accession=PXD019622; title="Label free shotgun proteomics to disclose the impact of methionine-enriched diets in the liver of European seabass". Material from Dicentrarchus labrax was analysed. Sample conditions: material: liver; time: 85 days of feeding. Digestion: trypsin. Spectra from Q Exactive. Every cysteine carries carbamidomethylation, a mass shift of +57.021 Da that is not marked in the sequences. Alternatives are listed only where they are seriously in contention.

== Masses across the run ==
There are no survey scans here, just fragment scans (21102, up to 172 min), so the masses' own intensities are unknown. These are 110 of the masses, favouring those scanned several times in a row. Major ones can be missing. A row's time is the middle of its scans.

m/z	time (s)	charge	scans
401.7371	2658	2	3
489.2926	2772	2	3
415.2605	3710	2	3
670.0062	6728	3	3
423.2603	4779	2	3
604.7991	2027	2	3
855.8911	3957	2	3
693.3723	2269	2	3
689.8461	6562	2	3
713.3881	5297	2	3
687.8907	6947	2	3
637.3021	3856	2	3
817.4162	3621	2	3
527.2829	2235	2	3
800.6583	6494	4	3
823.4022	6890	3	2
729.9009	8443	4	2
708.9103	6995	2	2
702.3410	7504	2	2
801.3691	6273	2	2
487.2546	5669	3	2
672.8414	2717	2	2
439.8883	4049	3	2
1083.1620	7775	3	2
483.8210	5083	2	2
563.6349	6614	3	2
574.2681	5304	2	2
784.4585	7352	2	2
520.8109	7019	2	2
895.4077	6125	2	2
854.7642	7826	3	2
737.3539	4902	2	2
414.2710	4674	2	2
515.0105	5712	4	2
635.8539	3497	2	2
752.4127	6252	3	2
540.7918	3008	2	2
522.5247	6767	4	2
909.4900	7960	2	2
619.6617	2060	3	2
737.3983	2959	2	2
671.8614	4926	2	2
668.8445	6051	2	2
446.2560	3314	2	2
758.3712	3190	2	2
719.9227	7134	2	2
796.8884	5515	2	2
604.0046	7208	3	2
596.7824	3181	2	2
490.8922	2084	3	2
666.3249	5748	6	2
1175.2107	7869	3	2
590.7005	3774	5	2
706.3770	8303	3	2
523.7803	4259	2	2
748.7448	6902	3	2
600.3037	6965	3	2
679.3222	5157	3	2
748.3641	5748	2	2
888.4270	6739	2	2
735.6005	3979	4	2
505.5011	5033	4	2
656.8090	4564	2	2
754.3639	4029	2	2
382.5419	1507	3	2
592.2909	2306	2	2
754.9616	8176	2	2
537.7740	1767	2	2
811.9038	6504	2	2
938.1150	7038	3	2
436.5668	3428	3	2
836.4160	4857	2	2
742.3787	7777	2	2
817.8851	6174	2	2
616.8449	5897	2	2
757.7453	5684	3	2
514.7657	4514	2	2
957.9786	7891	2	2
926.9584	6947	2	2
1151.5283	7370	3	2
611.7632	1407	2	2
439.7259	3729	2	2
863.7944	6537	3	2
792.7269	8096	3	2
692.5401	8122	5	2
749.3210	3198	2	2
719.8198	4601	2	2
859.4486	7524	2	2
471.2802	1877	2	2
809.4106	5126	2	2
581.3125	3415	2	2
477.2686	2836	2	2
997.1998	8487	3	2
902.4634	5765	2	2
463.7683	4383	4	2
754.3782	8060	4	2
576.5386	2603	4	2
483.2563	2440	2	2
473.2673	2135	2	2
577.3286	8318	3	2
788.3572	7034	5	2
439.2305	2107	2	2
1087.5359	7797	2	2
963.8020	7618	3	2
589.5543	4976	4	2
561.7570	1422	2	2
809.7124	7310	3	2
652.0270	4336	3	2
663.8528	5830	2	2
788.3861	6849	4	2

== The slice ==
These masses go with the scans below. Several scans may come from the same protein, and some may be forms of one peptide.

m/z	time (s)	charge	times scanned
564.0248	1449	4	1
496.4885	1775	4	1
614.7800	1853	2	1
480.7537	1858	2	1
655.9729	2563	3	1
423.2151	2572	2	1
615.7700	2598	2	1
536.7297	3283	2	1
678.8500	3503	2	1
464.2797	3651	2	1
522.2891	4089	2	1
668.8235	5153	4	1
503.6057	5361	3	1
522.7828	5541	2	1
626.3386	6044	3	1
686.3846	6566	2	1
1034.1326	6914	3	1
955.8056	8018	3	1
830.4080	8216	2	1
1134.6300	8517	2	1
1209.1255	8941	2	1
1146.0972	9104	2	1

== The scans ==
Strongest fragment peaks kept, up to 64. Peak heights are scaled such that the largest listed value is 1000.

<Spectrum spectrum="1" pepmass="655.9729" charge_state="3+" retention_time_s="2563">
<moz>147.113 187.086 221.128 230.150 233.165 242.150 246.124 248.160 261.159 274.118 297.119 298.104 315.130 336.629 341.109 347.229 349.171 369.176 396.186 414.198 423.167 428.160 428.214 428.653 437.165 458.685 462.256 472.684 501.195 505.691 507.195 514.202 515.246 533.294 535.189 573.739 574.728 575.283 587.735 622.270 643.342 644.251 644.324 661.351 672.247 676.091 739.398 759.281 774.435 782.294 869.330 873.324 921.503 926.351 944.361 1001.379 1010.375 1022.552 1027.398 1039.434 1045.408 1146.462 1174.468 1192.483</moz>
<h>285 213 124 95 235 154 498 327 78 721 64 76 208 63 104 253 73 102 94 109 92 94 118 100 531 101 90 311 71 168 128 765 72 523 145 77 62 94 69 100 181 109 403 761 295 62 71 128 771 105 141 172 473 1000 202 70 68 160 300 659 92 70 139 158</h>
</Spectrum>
Call: [Gln->pyro-Glu]-QDNGHHSNATFIQADVTK (0.99)
Source protein: phosphoethanolamine N-methyltransferase (pmt, A0A8C4F0C1)
Assigned peaks:
- y1 +K, 147.11
- y2 +T, 248.16
- y3 +V, 347.23
- y4 +D, 462.26
- y5 +A, 533.29
- y6 +Q, 661.35
- y7 +I, 774.44
- y8 +F, 921.50
- y9 +T, 1022.55
- b3 +[Gln->pyro-Glu]-QDN, 341.11
- b5 +GH, 535.19
- b6 +H, 672.25
- b6^2, 336.63
- b7 +S, 759.28
- b8 +N, 873.32
- b8^2, 437.17
- b9 +A, 944.36
- b9^2, 472.68
- b10 +T, 1045.41
- b11 +F, 1192.48
- y2-H2O, 230.15
- y6-H2O, 643.34
- y6-NH3, 644.32
- b8-H2O^2, 428.16
- b8-NH3^2, 428.65
- b9-H2O, 926.35
- b10-H2O, 1027.40
- b10-H2O^2, 514.20
- b11-H2O, 1174.47
- b11-H2O^2, 587.74
- a5, 507.20
- a6, 644.25
- internal FI-CO, 233.17
- internal IQ, 242.15
- internal FI, 261.16
- internal QAD, 315.13
- internal QADV, 414.20
- internal IQAD, 428.21

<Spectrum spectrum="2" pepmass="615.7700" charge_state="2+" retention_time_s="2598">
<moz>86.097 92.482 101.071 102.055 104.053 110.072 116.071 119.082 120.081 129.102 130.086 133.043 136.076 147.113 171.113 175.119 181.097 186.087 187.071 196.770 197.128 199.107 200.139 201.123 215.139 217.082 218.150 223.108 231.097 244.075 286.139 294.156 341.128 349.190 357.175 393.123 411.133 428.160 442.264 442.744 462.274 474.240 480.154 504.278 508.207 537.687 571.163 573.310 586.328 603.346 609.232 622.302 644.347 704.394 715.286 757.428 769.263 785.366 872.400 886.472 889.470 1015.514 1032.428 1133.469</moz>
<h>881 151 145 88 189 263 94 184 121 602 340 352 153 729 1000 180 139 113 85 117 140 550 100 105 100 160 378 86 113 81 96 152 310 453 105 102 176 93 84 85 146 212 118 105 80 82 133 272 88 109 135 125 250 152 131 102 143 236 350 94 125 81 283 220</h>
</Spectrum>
Call: PTCSYCIMAK (0.99)
Source protein: Glutaredoxin-1 (GLRX1, E6ZG15)
Assigned peaks:
- y1 +K, 147.11
- y2 +A, 218.15
- y3 +M, 349.19
- y4 +I, 462.27
- y5 +C, 622.30
- y6 +Y, 785.37
- y7 +S, 872.40
- y8 +C, 1032.43
- y9 +T, 1133.47
- b2 +PT, 199.11
- b5 +CSY, 609.23
- b6 +C, 769.26
- y1-H2O, 129.10
- y1-NH3, 130.09
- y2-H2O, 200.14
- y2-NH3, 201.12
- y8-NH3^2, 508.21
- b2-H2O, 181.10
- b3-H2O, 341.13
- b4-H2O, 428.16
- a2, 171.11
- internal CSY-H2O, 393.12
- internal CSY, 411.13
- internal CSYC, 571.16
- immonium L/I, 86.10
- immonium M, 104.05
- immonium C(cam), 133.04
- immonium Y, 136.08

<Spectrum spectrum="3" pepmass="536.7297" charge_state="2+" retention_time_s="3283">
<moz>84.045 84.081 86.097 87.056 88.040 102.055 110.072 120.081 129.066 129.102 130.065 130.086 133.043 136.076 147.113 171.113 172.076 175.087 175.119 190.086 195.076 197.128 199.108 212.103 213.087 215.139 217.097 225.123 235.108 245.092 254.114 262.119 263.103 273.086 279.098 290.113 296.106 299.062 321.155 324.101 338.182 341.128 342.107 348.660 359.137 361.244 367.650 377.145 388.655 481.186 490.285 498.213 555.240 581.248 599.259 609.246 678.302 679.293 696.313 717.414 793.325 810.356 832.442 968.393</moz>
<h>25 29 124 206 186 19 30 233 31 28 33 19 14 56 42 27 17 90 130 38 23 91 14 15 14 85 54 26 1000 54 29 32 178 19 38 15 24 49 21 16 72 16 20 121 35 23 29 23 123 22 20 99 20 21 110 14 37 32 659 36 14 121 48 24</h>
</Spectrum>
Call: DFNPTCYR (0.99)
Source protein: phosphoethanolamine N-methyltransferase (pmt, A0A8C4F0C1)
Assigned peaks:
- y1 +R, 175.12
- y2 +Y, 338.18
- y3 +C, 498.21
- y4 +T, 599.26
- y5 +P, 696.31
- y5^2, 348.66
- y6 +N, 810.36
- b2 +DF, 263.10
- b3 +N, 377.15
- y2-NH3, 321.16
- y3-NH3, 481.19
- y4-H2O, 581.25
- y5-H2O, 678.30
- y5-NH3, 679.29
- y6-NH3, 793.33
- b2-H2O, 245.09
- b3-H2O, 359.14
- a1, 88.04
- a2, 235.11
- internal PT-CO, 171.11
- internal PT, 199.11
- internal NP, 212.10
- internal FN, 262.12
- internal CY-CO, 296.11
- internal CY, 324.10
- immonium N, 87.06
- immonium F, 120.08
- immonium C(cam), 133.04
- immonium Y, 136.08

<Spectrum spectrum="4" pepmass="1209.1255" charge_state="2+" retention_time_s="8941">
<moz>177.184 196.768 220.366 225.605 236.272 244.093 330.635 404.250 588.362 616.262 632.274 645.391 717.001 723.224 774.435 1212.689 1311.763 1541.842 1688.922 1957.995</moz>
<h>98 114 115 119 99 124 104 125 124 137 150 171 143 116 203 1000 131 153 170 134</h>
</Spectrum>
Call: LDLGSNEFTEVPEVLEQLSGIK (0.90)
Source protein: Erbb2 interacting protein (erbin, A0A8C4EQU0)
Assigned peaks:
- y4, 404.25
- y6 +QL, 645.39
- y7 +E, 774.44
- y11, 1212.69
- y12 +V, 1311.76
- y14 +TE, 1541.84
- y15 +F, 1688.92
- internal NE, 244.09

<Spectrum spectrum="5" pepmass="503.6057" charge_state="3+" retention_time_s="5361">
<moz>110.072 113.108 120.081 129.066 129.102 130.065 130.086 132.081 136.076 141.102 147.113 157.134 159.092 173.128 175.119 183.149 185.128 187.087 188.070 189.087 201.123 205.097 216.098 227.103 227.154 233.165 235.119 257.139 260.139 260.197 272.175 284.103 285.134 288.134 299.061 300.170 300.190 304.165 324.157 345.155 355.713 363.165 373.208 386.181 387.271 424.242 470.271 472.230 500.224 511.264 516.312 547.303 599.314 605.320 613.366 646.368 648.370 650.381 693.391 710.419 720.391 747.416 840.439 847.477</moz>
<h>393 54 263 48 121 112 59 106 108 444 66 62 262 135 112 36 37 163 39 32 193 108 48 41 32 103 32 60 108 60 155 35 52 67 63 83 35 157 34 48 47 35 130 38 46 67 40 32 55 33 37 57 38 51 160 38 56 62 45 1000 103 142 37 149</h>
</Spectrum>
Call: LWNTFHPPELVR (0.99)
Source protein: NADP-dependent oxidoreductase domain-containing protein (LOC127353522, A0A8C4NWF5)
Assigned peaks:
- y1 +R, 175.12
- y3 +LV, 387.27
- y4 +E, 516.31
- y5 +P, 613.37
- y6 +P, 710.42
- y6^2, 355.71
- y7 +H, 847.48
- y7^2, 424.24
- y10^2 +NTF, 605.32
- b2 +LW, 300.17
- y6-NH3, 693.39
- a2, 272.18
- internal NT, 216.10
- internal PE, 227.10
- internal HP, 235.12
- internal FH-CO, 257.14
- internal FH, 285.13
- internal PPE, 324.16
- internal NTF-H2O, 345.16
- internal NTF, 363.17
- internal TFH, 386.18
- internal NTFH, 500.22
- immonium H, 110.07
- immonium F, 120.08
- immonium W, 159.09

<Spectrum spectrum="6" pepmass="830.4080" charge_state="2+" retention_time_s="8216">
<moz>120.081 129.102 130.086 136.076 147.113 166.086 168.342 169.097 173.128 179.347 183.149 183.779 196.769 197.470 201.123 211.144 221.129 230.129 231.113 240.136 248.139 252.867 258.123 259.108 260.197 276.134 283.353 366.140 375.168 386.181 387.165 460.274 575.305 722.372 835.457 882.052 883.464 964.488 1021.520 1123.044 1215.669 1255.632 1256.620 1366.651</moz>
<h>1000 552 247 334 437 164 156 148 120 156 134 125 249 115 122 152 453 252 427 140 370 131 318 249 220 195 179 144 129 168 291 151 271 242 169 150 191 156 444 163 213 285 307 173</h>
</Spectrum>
Call: QFQSFGELFDEAIK isolated at M+1 (0.99)
Source protein: Trafficking protein particle complex subunit 11 (A0A8C4DLA9)
Assigned peaks:
- y1 +K, 147.11
- y2 +I, 260.20
- y4 +EA, 460.27
- y5 +D, 575.31
- y6 +F, 722.37
- y7 +L, 835.46
- y9 +GE, 1021.52
- b2 +QF, 276.13
- y1-H2O, 129.10
- y1-NH3, 130.09
- y12-NH3, 1366.65
- b2-H2O, 258.12
- b2-NH3, 259.11
- b3-H2O, 386.18
- b3-NH3, 387.17
- a2, 248.14
- immonium F, 120.08

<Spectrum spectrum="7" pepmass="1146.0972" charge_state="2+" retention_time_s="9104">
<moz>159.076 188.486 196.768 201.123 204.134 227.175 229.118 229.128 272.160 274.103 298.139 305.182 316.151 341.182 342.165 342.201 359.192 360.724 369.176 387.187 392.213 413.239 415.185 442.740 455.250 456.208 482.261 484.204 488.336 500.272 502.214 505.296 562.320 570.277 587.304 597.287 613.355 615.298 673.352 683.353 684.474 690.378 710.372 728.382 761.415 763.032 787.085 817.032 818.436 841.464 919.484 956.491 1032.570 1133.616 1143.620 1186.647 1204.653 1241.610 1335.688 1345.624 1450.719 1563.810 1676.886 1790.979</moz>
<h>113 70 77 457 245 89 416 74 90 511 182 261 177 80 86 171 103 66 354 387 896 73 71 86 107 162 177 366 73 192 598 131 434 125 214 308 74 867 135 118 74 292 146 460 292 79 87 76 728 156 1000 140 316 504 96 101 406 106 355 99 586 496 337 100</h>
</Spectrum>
Call: DLSADIILDMATLTGAQGISTGK (0.99)
Source protein: Aminopeptidase like 1 (A0A8P4G9P6)
Assigned peaks:
- y2 +GK, 204.13
- y3 +T, 305.18
- y4 +S, 392.21
- y5 +I, 505.30
- y6 +G, 562.32
- y7 +Q, 690.38
- y8 +A, 761.42
- y9 +G, 818.44
- y10 +T, 919.48
- y11 +L, 1032.57
- y12 +T, 1133.62
- y13 +A, 1204.65
- y14 +M, 1335.69
- y15 +D, 1450.72
- y16 +L, 1563.81
- y17 +I, 1676.89
- b2 +DL, 229.12
- b3 +S, 316.15
- b4 +A, 387.19
- b5 +D, 502.21
- b6 +I, 615.30
- b7 +I, 728.38
- b8 +L, 841.46
- b9 +D, 956.49
- y7-NH3, 673.35
- y13-H2O, 1186.65
- b3-H2O, 298.14
- b4-H2O, 369.18
- b5-H2O, 484.20
- b6-H2O, 597.29
- b7-H2O, 710.37
- b12-H2O, 1241.61
- a2, 201.12
- a4, 359.19
- a6, 587.30
- internal SA, 159.08
- internal II, 227.18
- internal LSA, 272.16
- internal SAD, 274.10
- internal DII, 342.20
- internal ADII, 413.24

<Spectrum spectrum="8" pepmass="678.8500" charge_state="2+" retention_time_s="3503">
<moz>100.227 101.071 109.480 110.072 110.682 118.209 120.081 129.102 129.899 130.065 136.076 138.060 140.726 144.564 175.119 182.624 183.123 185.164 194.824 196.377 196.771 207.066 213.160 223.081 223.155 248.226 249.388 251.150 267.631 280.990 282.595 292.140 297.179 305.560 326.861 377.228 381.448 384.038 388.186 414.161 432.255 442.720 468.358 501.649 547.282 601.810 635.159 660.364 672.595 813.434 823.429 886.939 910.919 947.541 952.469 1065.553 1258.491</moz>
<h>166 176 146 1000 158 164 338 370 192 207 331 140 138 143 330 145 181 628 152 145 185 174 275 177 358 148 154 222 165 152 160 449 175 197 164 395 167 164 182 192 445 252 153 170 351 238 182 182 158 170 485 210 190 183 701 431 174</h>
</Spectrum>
Call: PGHLEYIDISGR (0.99)
Source protein: Glutaredoxin-1 (GLRX1, E6ZG15)
Assigned peaks:
- y1 +R, 175.12
- y4 +ISG, 432.26
- y5 +D, 547.28
- y6 +I, 660.36
- y7 +Y, 823.43
- y8 +E, 952.47
- y9 +L, 1065.55
- y10^2 +H, 601.81
- b3 +PGH, 292.14
- immonium H, 110.07
- immonium Y, 136.08

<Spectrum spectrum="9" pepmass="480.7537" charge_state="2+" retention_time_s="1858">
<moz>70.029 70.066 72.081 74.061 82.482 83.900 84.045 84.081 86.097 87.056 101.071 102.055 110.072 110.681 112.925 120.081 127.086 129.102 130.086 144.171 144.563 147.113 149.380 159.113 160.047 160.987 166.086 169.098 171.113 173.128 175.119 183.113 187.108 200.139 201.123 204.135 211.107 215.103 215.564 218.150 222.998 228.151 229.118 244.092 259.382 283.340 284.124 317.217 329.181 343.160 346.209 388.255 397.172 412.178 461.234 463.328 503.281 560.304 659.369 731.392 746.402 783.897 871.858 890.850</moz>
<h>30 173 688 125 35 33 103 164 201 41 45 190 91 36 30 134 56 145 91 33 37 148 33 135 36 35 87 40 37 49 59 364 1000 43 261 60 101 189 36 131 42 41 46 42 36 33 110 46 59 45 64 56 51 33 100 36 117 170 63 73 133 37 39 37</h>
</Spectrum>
Call: DVSVVDQAK (0.99)
Source protein: phosphopyruvate hydratase (eno1a, A0A8C4NVU4)
Assigned peaks:
- y1 +K, 147.11
- y2 +A, 218.15
- y3 +Q, 346.21
- y4 +D, 461.23
- y5 +V, 560.30
- y6 +V, 659.37
- y7 +S, 746.40
- b2 +DV, 215.10
- y1-H2O, 129.10
- y1-NH3, 130.09
- y2-H2O, 200.14
- y2-NH3, 201.12
- y3-NH3, 329.18
- b3-H2O, 284.12
- a2, 187.11
- internal DQ, 244.09
- internal VDQ, 343.16
- immonium V, 72.08
- immonium Q-NH3, 84.05
- immonium K-NH3, 84.08
- immonium Q, 101.07

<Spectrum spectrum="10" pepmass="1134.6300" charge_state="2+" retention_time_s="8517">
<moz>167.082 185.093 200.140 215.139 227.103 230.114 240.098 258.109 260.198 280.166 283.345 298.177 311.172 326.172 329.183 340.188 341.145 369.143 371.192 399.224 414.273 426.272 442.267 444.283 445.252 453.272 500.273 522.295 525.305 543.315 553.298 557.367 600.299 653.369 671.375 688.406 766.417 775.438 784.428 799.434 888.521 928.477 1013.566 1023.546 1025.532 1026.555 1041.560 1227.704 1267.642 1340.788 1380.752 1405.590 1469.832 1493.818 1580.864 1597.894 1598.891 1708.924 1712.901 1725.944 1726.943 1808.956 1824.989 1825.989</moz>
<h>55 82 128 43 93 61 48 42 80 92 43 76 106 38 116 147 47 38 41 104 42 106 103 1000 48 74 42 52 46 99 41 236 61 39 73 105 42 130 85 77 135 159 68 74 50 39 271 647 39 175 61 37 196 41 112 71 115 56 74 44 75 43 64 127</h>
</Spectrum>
Call: AKELTQQELPEILSMLPSLK (0.99)
Source protein: phosphoethanolamine N-methyltransferase (pmt, A0A8C4F0C1)
Assigned peaks:
- y2 +LK, 260.20
- y4 +PS, 444.28
- y5 +L, 557.37
- y6 +M, 688.41
- y7 +S, 775.44
- y8 +L, 888.52
- y11 +PEI, 1227.70
- y12 +L, 1340.79
- y13 +E, 1469.83
- y14 +Q, 1597.89
- y15 +Q, 1725.94
- b2 +AK, 200.14
- b3 +E, 329.18
- b4 +L, 442.27
- b5 +T, 543.32
- b6 +Q, 671.38
- b7 +Q, 799.43
- b8 +E, 928.48
- b9 +L, 1041.56
- b11 +PE, 1267.64
- b12 +I, 1380.75
- b13 +L, 1493.82
- b14 +S, 1580.86
- b16 +ML, 1824.99
- y4-H2O, 426.27
- y15-NH3, 1708.92
- y18-NH3^2, 1026.56
- b3-H2O, 311.17
- b5-H2O, 525.31
- b6-H2O, 653.37
- b9-H2O, 1023.55
- a4, 414.27
- a9, 1013.57
- internal PS-H2O, 167.08
- internal PS, 185.09
- internal LT, 215.14
- internal PE, 227.10
- internal TQ, 230.11
- internal QE-H2O, 240.10
- internal QE, 258.11
- internal LPS-H2O, 280.17
- internal LPS, 298.18
- internal ELP, 340.19
- internal QEL, 371.19
- internal ILSM, 445.25
- internal LPEI, 453.27
- y14 M+1, 1598.89
- y15 M+1, 1726.94
- b16 M+1, 1825.99

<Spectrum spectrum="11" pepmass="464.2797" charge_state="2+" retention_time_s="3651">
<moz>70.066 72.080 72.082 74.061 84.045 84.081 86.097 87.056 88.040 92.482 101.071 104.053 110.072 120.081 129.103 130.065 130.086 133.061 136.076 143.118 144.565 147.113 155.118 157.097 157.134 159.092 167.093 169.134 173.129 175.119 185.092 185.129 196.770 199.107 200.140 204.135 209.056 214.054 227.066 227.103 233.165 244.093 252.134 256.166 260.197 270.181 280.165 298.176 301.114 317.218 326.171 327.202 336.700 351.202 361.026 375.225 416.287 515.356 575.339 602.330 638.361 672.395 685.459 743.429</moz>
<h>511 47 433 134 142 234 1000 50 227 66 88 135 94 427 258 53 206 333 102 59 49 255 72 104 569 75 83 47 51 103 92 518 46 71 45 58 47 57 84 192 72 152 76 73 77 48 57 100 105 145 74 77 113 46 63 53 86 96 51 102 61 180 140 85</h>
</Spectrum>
Call: ALAPSLLDK (0.98)
Source protein: Protein kish (tmem167a, A0A8P4JWY1)
Assigned peaks:
- y1 +K, 147.11
- y3 +LD, 375.23
- y5 +SL, 575.34
- y6 +P, 672.40
- y6^2, 336.70
- y7 +A, 743.43
- b2 +AL, 185.13
- b3 +A, 256.17
- y1-H2O, 129.10
- y1-NH3, 130.09
- a2, 157.13
- internal PSL-H2O, 280.17
- internal PSL, 298.18
- immonium P, 70.07
- immonium K-NH3, 84.08
- immonium L/I, 86.10
- immonium D, 88.04

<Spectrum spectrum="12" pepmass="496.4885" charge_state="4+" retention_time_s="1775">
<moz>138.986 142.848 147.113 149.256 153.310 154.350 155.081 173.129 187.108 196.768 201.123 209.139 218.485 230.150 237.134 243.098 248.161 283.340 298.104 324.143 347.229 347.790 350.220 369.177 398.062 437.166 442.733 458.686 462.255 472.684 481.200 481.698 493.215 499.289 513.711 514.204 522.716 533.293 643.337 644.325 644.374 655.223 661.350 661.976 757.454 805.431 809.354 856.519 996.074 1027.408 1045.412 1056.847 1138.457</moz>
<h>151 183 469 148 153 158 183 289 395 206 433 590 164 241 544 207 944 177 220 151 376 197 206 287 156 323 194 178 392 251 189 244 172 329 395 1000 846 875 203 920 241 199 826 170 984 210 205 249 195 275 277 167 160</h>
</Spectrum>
Compared with scan 1, the neutral mass is about 17.03 Da heavier. Recurring here: that scan's y1, y2, y3, y4, y5 and y6. Moved by the same mass, divided by the ion's charge: scan 1's b9^2 to 481.20.
Call: QDNGHHSNATFIQADVTK (0.90)
Source protein: phosphoethanolamine N-methyltransferase (pmt, A0A8C4F0C1)
Assigned peaks:
- y1 +K, 147.11
- y2 +T, 248.16
- y3 +V, 347.23
- y4 +D, 462.26
- y5 +A, 533.29
- y6 +Q, 661.35
- b9^2, 481.20
- y2-H2O, 230.15
- y6-H2O, 643.34
- y6-NH3, 644.33
- b8-NH3^2, 437.17
- b9-NH3^2, 472.68
- b10-NH3, 1045.41
- b10-H2O^2, 522.72

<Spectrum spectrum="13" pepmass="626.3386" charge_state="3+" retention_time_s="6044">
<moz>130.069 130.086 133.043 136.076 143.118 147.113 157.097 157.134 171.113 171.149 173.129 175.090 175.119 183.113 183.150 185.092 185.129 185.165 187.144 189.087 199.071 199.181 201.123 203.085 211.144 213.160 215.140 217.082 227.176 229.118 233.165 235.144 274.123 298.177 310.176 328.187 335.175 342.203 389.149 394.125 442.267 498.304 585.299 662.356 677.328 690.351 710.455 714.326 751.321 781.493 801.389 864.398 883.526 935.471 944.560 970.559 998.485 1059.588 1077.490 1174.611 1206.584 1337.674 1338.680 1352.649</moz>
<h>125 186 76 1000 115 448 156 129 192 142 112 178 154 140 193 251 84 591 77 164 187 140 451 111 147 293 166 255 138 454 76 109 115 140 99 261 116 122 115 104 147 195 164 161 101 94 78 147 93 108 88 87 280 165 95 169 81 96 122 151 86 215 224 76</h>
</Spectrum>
Call: IVEVVYDDYALVHTIK (0.99)
Source protein: Lipocalin (LIPO, E6ZIH5)
Assigned peaks:
- y1 +K, 147.11
- y4 +HTI, 498.30
- y6 +LV, 710.46
- y7 +A, 781.49
- y8 +Y, 944.56
- y9 +D, 1059.59
- y10 +D, 1174.61
- y11 +Y, 1337.67
- b2 +IV, 213.16
- b3 +E, 342.20
- y1-NH3, 130.09
- a2, 185.17
- internal VEV-H2O, 310.18
- internal VEV, 328.19
- internal YDD, 394.13
- immonium Y, 136.08
- y11 M+1, 1338.68

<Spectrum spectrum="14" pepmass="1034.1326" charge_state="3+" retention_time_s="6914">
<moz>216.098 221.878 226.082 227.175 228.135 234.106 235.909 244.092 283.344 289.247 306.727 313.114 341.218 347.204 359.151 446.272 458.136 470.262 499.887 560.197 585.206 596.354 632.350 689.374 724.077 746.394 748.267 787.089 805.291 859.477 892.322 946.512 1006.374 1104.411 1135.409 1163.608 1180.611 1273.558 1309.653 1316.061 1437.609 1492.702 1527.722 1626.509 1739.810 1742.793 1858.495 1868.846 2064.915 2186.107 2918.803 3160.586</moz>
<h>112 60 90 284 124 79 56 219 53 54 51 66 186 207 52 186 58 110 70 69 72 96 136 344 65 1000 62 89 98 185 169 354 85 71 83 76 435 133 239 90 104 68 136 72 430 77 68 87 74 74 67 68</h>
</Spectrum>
Call: LLNESGYCTGHEPDSMEFSSLGGWVATR (0.99)
Source protein: Alkylglycerone-phosphate synthase (agps, A0A8P4K9Y8)
Assigned peaks:
- y3 +ATR, 347.20
- y4 +V, 446.27
- y5 +W, 632.35
- y6 +G, 689.37
- y7 +G, 746.39
- y8 +L, 859.48
- y9 +S, 946.51
- y11 +FS, 1180.61
- y12 +E, 1309.65
- y14 +SM, 1527.72
- y16 +PD, 1739.81
- y17 +E, 1868.85
- y24^2, 1316.06
- y26^2 +NE, 1437.61
- b2 +LL, 227.18
- b3 +N, 341.22
- b4 +E, 470.26
- internal NE-CO, 216.10
- internal NE-H2O, 226.08
- internal LN, 228.14
- internal NE, 244.09

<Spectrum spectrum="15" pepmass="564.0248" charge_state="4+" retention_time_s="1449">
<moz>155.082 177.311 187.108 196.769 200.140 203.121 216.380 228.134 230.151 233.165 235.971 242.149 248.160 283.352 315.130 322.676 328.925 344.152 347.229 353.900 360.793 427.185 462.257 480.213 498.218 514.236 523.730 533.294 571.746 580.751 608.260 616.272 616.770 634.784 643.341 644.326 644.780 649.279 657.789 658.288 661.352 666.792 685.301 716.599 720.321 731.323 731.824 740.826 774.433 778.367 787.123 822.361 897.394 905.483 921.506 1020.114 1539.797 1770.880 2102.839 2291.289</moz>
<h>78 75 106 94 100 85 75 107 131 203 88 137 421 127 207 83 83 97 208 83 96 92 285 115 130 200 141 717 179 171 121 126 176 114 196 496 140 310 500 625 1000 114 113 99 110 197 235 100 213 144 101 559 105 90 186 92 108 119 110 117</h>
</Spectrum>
Compared with scan 12, this peptide measures about 270.15 Da heavier. Recurring here: that scan's y2, y3, y4, y5 and y6. Moved by the same mass, divided by the ion's charge: that scan's b9^2 to 616.27 (b11^2 here).
Call: NRQDNGHHSNATFIQADVTK (0.99)
Source protein: phosphoethanolamine N-methyltransferase (pmt, A0A8C4F0C1)
Assigned peaks:
- y2 +TK, 248.16
- y3 +V, 347.23
- y4 +D, 462.26
- y5 +A, 533.29
- y6 +Q, 661.35
- y7 +I, 774.43
- y8 +F, 921.51
- b4, 514.24
- b6 +NG, 685.30
- b7 +H, 822.36
- b8^2 +H, 480.21
- b9^2 +S, 523.73
- b10^2 +N, 580.75
- b11^2 +A, 616.27
- b12^2 +T, 666.79
- y2-H2O, 230.15
- y6-H2O, 643.34
- y6-NH3, 644.33
- b10-H2O^2, 571.75
- b12-H2O^2, 657.79
- b13-H2O^2, 731.32
- internal IQ, 242.15
- internal QAD, 315.13
- b11^2 M+1, 616.77
- b12-H2O^2 M+1, 658.29
- b13-H2O^2 M+1, 731.82

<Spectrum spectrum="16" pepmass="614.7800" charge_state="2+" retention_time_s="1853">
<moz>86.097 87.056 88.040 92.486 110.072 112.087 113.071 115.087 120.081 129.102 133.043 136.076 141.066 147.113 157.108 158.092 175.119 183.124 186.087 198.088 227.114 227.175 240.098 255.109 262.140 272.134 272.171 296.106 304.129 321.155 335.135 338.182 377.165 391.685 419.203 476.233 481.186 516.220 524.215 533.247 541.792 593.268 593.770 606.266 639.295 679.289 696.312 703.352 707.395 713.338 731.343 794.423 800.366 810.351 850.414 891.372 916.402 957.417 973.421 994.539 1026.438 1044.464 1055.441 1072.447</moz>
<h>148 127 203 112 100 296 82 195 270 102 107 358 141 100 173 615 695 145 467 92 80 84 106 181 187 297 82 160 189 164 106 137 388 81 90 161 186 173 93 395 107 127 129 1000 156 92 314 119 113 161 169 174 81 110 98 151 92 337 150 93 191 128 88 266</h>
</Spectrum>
Relative to scan 3, the neutral mass is about 156.10 Da heavier. Shared peaks include scan 3's y1, y2, y5 and y6. Shifted by that mass: scan 3's b2 to 419.20 (b3 here), b3 to 533.25 (b4 here).
Call: RDFNPTCYR (0.99)
Source protein: phosphoethanolamine N-methyltransferase (pmt, A0A8C4F0C1)
Assigned peaks:
- y1 +R, 175.12
- y2 +Y, 338.18
- y5 +PTC, 696.31
- y6 +N, 810.35
- y7 +F, 957.42
- y8 +D, 1072.45
- b2 +RD, 272.13
- b3 +F, 419.20
- b4 +N, 533.25
- b6 +PT, 731.34
- b7 +C, 891.37
- y1-H2O, 157.11
- y1-NH3, 158.09
- y2-NH3, 321.16
- y3-NH3, 481.19
- y5-NH3, 679.29
- b2-NH3, 255.11
- b4-NH3, 516.22
- b6-H2O, 713.34
- a6, 703.35
- precursor-NH3^2, 606.27
- immonium N, 87.06
- immonium D, 88.04
- immonium R-NH3, 112.09
- immonium F, 120.08
- immonium C(cam), 133.04
- immonium Y, 136.08

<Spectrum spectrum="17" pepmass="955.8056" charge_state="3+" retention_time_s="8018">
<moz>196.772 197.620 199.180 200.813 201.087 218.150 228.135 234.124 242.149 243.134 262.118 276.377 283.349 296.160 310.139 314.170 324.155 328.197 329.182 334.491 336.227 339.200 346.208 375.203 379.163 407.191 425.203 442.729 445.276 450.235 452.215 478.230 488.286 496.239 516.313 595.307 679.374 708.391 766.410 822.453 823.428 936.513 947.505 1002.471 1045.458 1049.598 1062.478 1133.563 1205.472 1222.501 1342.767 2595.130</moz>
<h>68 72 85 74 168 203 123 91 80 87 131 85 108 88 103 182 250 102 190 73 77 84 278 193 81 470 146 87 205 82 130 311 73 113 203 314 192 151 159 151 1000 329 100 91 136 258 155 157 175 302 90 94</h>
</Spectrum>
Call: EAILNDENYCPPETAVLLGSYAVQAK (0.99)
Source protein: FERM domain-containing protein (LOC127378892, A0A8C4ILA5)
Assigned peaks:
- y2 +AK, 218.15
- y3 +Q, 346.21
- y4 +V, 445.28
- y5 +A, 516.31
- y6 +Y, 679.37
- y7 +S, 766.41
- y8 +G, 823.43
- y9 +L, 936.51
- y10 +L, 1049.60
- y16^2, 822.45
- b2 +EA, 201.09
- b3 +I, 314.17
- b9, 1062.48
- b10 +C, 1222.50
- y3-H2O, 328.20
- y3-NH3, 329.18
- b3-H2O, 296.16
- b10-NH3, 1205.47
- internal LN, 228.14
- internal PPE, 324.16
- internal GSYA, 379.16
- internal PPET, 425.20
- internal PPETA, 496.24
- internal PPETAV, 595.31

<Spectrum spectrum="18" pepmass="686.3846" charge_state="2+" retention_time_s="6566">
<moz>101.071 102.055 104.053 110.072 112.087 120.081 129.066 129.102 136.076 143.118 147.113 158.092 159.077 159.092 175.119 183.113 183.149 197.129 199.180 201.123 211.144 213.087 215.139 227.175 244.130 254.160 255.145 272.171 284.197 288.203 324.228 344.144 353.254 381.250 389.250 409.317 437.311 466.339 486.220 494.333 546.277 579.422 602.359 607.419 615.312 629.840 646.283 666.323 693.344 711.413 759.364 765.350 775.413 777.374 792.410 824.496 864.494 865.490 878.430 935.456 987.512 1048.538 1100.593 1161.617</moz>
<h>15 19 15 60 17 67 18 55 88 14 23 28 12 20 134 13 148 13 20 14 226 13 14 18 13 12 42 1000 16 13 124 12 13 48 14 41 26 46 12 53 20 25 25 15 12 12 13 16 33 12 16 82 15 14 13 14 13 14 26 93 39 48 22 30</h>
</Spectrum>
Call: IPLLGLGTYGDPR (0.50) / IPLIGLGTYGDPR (0.50)
Source protein: NADP-dependent oxidoreductase domain-containing protein (LOC127353522, A0A8C4NWF5)
Assigned peaks (best match):
- y1 +R, 175.12
- y2 +P, 272.17
- y7, 765.35
- y8 +L, 878.43
- y9 +G, 935.46
- y10 +L, 1048.54
- y11 +L, 1161.62
- y12^2 +P, 629.84
- b2 +IP, 211.14
- b3 +L, 324.23
- b4 +L, 437.31
- b5 +G, 494.33
- b6 +L, 607.42
- b11, 1100.59
- y1-NH3, 158.09
- y2-H2O, 254.16
- y2-NH3, 255.15
- a2, 183.15
- a4, 409.32
- a5, 466.34
- a6, 579.42
- internal GT, 159.08
- internal LL-CO, 199.18
- internal DP, 213.09
- internal LL, 227.18
- internal LLG, 284.20
- internal PLLG, 381.25
- immonium R-NH3, 112.09
- immonium Y, 136.08

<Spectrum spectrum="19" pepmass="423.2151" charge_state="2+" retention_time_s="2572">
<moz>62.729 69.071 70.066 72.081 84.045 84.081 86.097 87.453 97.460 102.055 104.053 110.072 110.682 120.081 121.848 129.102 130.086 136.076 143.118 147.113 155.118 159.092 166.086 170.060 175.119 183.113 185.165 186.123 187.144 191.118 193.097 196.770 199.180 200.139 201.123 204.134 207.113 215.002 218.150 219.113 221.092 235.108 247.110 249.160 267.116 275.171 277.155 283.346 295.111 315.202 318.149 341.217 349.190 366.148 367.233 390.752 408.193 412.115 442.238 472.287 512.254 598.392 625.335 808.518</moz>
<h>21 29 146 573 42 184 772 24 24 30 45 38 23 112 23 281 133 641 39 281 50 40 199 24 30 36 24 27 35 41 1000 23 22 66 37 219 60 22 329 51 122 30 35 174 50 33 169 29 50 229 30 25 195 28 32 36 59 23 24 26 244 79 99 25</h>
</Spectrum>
Call: GYIYMAK (0.99)
Source protein: Cathepsin La (A0A8C4NVS4)
Assigned peaks:
- y1 +K, 147.11
- y2 +A, 218.15
- y3 +M, 349.19
- y4 +Y, 512.25
- y5 +I, 625.34
- b2 +GY, 221.09
- y1-H2O, 129.10
- y1-NH3, 130.09
- y2-H2O, 200.14
- y2-NH3, 201.12
- a2, 193.10
- internal YI-CO, 249.16
- internal YM-CO, 267.12
- internal YI, 277.16
- internal YM, 295.11
- internal YMA, 366.15
- internal IYM, 408.19
- immonium K-NH3, 84.08
- immonium L/I, 86.10
- immonium M, 104.05
- immonium Y, 136.08

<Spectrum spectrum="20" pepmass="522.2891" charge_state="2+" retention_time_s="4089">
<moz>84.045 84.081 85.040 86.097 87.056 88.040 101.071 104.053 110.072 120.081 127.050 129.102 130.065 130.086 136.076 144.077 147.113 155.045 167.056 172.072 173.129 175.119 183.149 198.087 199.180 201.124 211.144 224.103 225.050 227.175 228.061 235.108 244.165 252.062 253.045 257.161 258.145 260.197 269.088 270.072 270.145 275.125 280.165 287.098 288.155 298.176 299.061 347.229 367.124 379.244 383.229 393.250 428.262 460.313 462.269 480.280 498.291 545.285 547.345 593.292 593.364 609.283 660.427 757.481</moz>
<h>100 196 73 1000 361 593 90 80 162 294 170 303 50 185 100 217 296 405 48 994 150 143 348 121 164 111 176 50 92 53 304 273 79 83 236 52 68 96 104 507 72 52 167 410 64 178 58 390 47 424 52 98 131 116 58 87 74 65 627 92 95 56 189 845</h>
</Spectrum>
Call: NGDPISISLK (0.99)
Source protein: Coronin (coro1ca, A0A8P4KB27)
Assigned peaks:
- y1 +K, 147.11
- y2 +L, 260.20
- y3 +S, 347.23
- y4 +I, 460.31
- y5 +S, 547.35
- y6 +I, 660.43
- y7 +P, 757.48
- y7^2, 379.24
- b2 +NG, 172.07
- b3 +D, 287.10
- y1-H2O, 129.10
- y1-NH3, 130.09
- b2-NH3, 155.05
- b3-H2O, 269.09
- b3-NH3, 270.07
- b4-NH3, 367.12
- a1, 87.06
- a2, 144.08
- internal IS-CO, 173.13
- internal PI-CO, 183.15
- internal IS, 201.12
- internal PI, 211.14
- internal SIS-H2O, 270.15
- internal PIS-H2O, 280.17
- internal SIS, 288.16
- internal PIS, 298.18
- internal PISIS, 498.29
- immonium K-NH3, 84.08
- immonium L/I, 86.10
- immonium D, 88.04

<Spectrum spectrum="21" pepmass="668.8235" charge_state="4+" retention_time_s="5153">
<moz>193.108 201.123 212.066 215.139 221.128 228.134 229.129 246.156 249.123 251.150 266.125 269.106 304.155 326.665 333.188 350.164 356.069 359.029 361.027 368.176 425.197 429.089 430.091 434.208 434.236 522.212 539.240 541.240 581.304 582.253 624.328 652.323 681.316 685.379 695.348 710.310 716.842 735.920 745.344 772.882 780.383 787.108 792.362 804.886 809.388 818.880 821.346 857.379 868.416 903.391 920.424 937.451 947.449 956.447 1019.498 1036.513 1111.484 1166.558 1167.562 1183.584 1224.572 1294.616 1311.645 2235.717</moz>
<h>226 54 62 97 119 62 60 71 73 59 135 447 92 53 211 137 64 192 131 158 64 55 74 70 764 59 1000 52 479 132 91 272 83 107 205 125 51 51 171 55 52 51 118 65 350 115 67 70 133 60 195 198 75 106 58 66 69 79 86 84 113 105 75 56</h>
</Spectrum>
Call: IHQCISISMLADKLNMSPEEAER (0.60)
Source protein: Eukaryotic translation initiation factor 3 subunit E (EIF3E, A0A8P4JV12), if the peptide is right
Assigned peaks:
- y13^2, 745.34
- b2 +IH, 251.15
- b4 +QC, 539.24
- b5 +I, 652.32
- b5^2, 326.67
- b4-NH3, 522.21
- a5, 624.33

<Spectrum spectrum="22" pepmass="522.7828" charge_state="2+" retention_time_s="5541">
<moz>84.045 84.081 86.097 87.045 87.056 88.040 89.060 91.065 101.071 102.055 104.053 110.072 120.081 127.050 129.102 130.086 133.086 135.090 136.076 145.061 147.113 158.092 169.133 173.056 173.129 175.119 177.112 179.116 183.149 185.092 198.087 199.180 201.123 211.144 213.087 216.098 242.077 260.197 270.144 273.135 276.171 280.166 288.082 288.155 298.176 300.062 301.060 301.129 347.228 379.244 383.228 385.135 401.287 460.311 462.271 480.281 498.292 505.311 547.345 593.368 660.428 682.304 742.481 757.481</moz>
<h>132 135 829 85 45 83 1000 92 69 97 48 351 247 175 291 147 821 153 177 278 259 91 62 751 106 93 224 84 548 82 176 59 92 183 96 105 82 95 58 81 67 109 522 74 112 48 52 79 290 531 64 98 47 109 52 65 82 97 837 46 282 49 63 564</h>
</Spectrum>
Relative to scan 20, this peptide measures about 0.99 Da heavier. The peaks in common include that scan's y1, y2, y3, y4, y5, y6, y7 and y7^2. Shifted by that mass: scan 20's b2 to 173.06, b3 to 288.08.
Call: N[Deamidated]GDPISISLK (0.98)
Source protein: Coronin (coro1ca, A0A8P4KB27)
Assigned peaks:
- y1 +K, 147.11
- y2 +L, 260.20
- y3 +S, 347.23
- y4 +I, 460.31
- y5 +S, 547.35
- y6 +I, 660.43
- y7 +P, 757.48
- y7^2, 379.24
- b2 +N[Deamidated]G, 173.06
- b3 +D, 288.08
- b4 +P, 385.14
- y1-H2O, 129.10
- y1-NH3, 130.09
- a1, 88.04
- a2, 145.06
- internal IS-CO, 173.13
- internal PI-CO, 183.15
- internal DP-CO, 185.09
- internal IS, 201.12
- internal PI, 211.14
- internal DP, 213.09
- internal SIS-H2O, 270.14
- internal PIS-H2O, 280.17
- internal SIS, 288.16
- internal PIS, 298.18
- internal PISIS, 498.29
- immonium K-NH3, 84.08
- immonium L/I, 86.10

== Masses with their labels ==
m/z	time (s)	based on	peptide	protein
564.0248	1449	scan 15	NRQDNGHHSNATFIQADVTK	pmt
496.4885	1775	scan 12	QDNGHHSNATFIQADVTK	pmt
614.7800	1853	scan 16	RDFNPTCYR	pmt
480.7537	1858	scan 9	DVSVVDQAK	eno1a
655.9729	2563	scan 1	[Gln->pyro-Glu]-QDNGHHSNATFIQADVTK	pmt
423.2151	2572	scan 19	GYIYMAK	Cathepsin La (A0A8C4NVS4)
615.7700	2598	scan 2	PTCSYCIMAK	GLRX1
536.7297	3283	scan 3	DFNPTCYR	pmt
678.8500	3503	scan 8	PGHLEYIDISGR	GLRX1
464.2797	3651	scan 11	ALAPSLLDK	tmem167a
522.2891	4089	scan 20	NGDPISISLK	coro1ca
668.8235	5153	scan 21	IHQCISISMLADKLNMSPEEAER (uncertain)	EIF3E, if the peptide is right
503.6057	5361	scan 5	LWNTFHPPELVR	NADP-dependent oxidoreductase domain-containing protein (A0A8C4NWF5)
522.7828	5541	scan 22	N[Deamidated]GDPISISLK	coro1ca
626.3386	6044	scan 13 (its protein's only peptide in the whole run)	IVEVVYDDYALVHTIK	LIPO (rests on one peptide)
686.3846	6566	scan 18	IPLLGLGTYGDPR (I or L uncertain)	NADP-dependent oxidoreductase domain-containing protein (A0A8C4NWF5)
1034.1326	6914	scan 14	LLNESGYCTGHEPDSMEFSSLGGWVATR	agps
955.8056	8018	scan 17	EAILNDENYCPPETAVLLGSYAVQAK	FERM domain-containing protein (A0A8C4ILA5)
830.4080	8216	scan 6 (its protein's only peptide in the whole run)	QFQSFGELFDEAIK isolated at M+1	Trafficking protein particle complex subunit 11 (A0A8C4DLA9) (rests on one peptide)
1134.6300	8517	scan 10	AKELTQQELPEILSMLPSLK	pmt
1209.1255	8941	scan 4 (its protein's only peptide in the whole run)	LDLGSNEFTEVPEVLEQLSGIK	erbin (rests on one peptide)
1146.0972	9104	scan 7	DLSADIILDMATLTGAQGISTGK	Aminopeptidase like 1 (A0A8P4G9P6)

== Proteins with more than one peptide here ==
- Scans 1, 3, 10, 12, 15 and 16: 5 peptides of phosphoethanolamine N-methyltransferase (pmt, A0A8C4F0C1). These scans cover residues 34-53, 91-110 and 167-175 of its 496 residues.
- Scans 2 and 8: 2 peptides of Glutaredoxin-1 (GLRX1, E6ZG15). These scans cover residues 21-30 and 40-51 of its 105 residues.
- Scans 5 and 18: 2 peptides of NADP-dependent oxidoreductase domain-containing protein (LOC127353522, A0A8C4NWF5). These scans cover residues 18-30 and 88-99 of its 341 residues.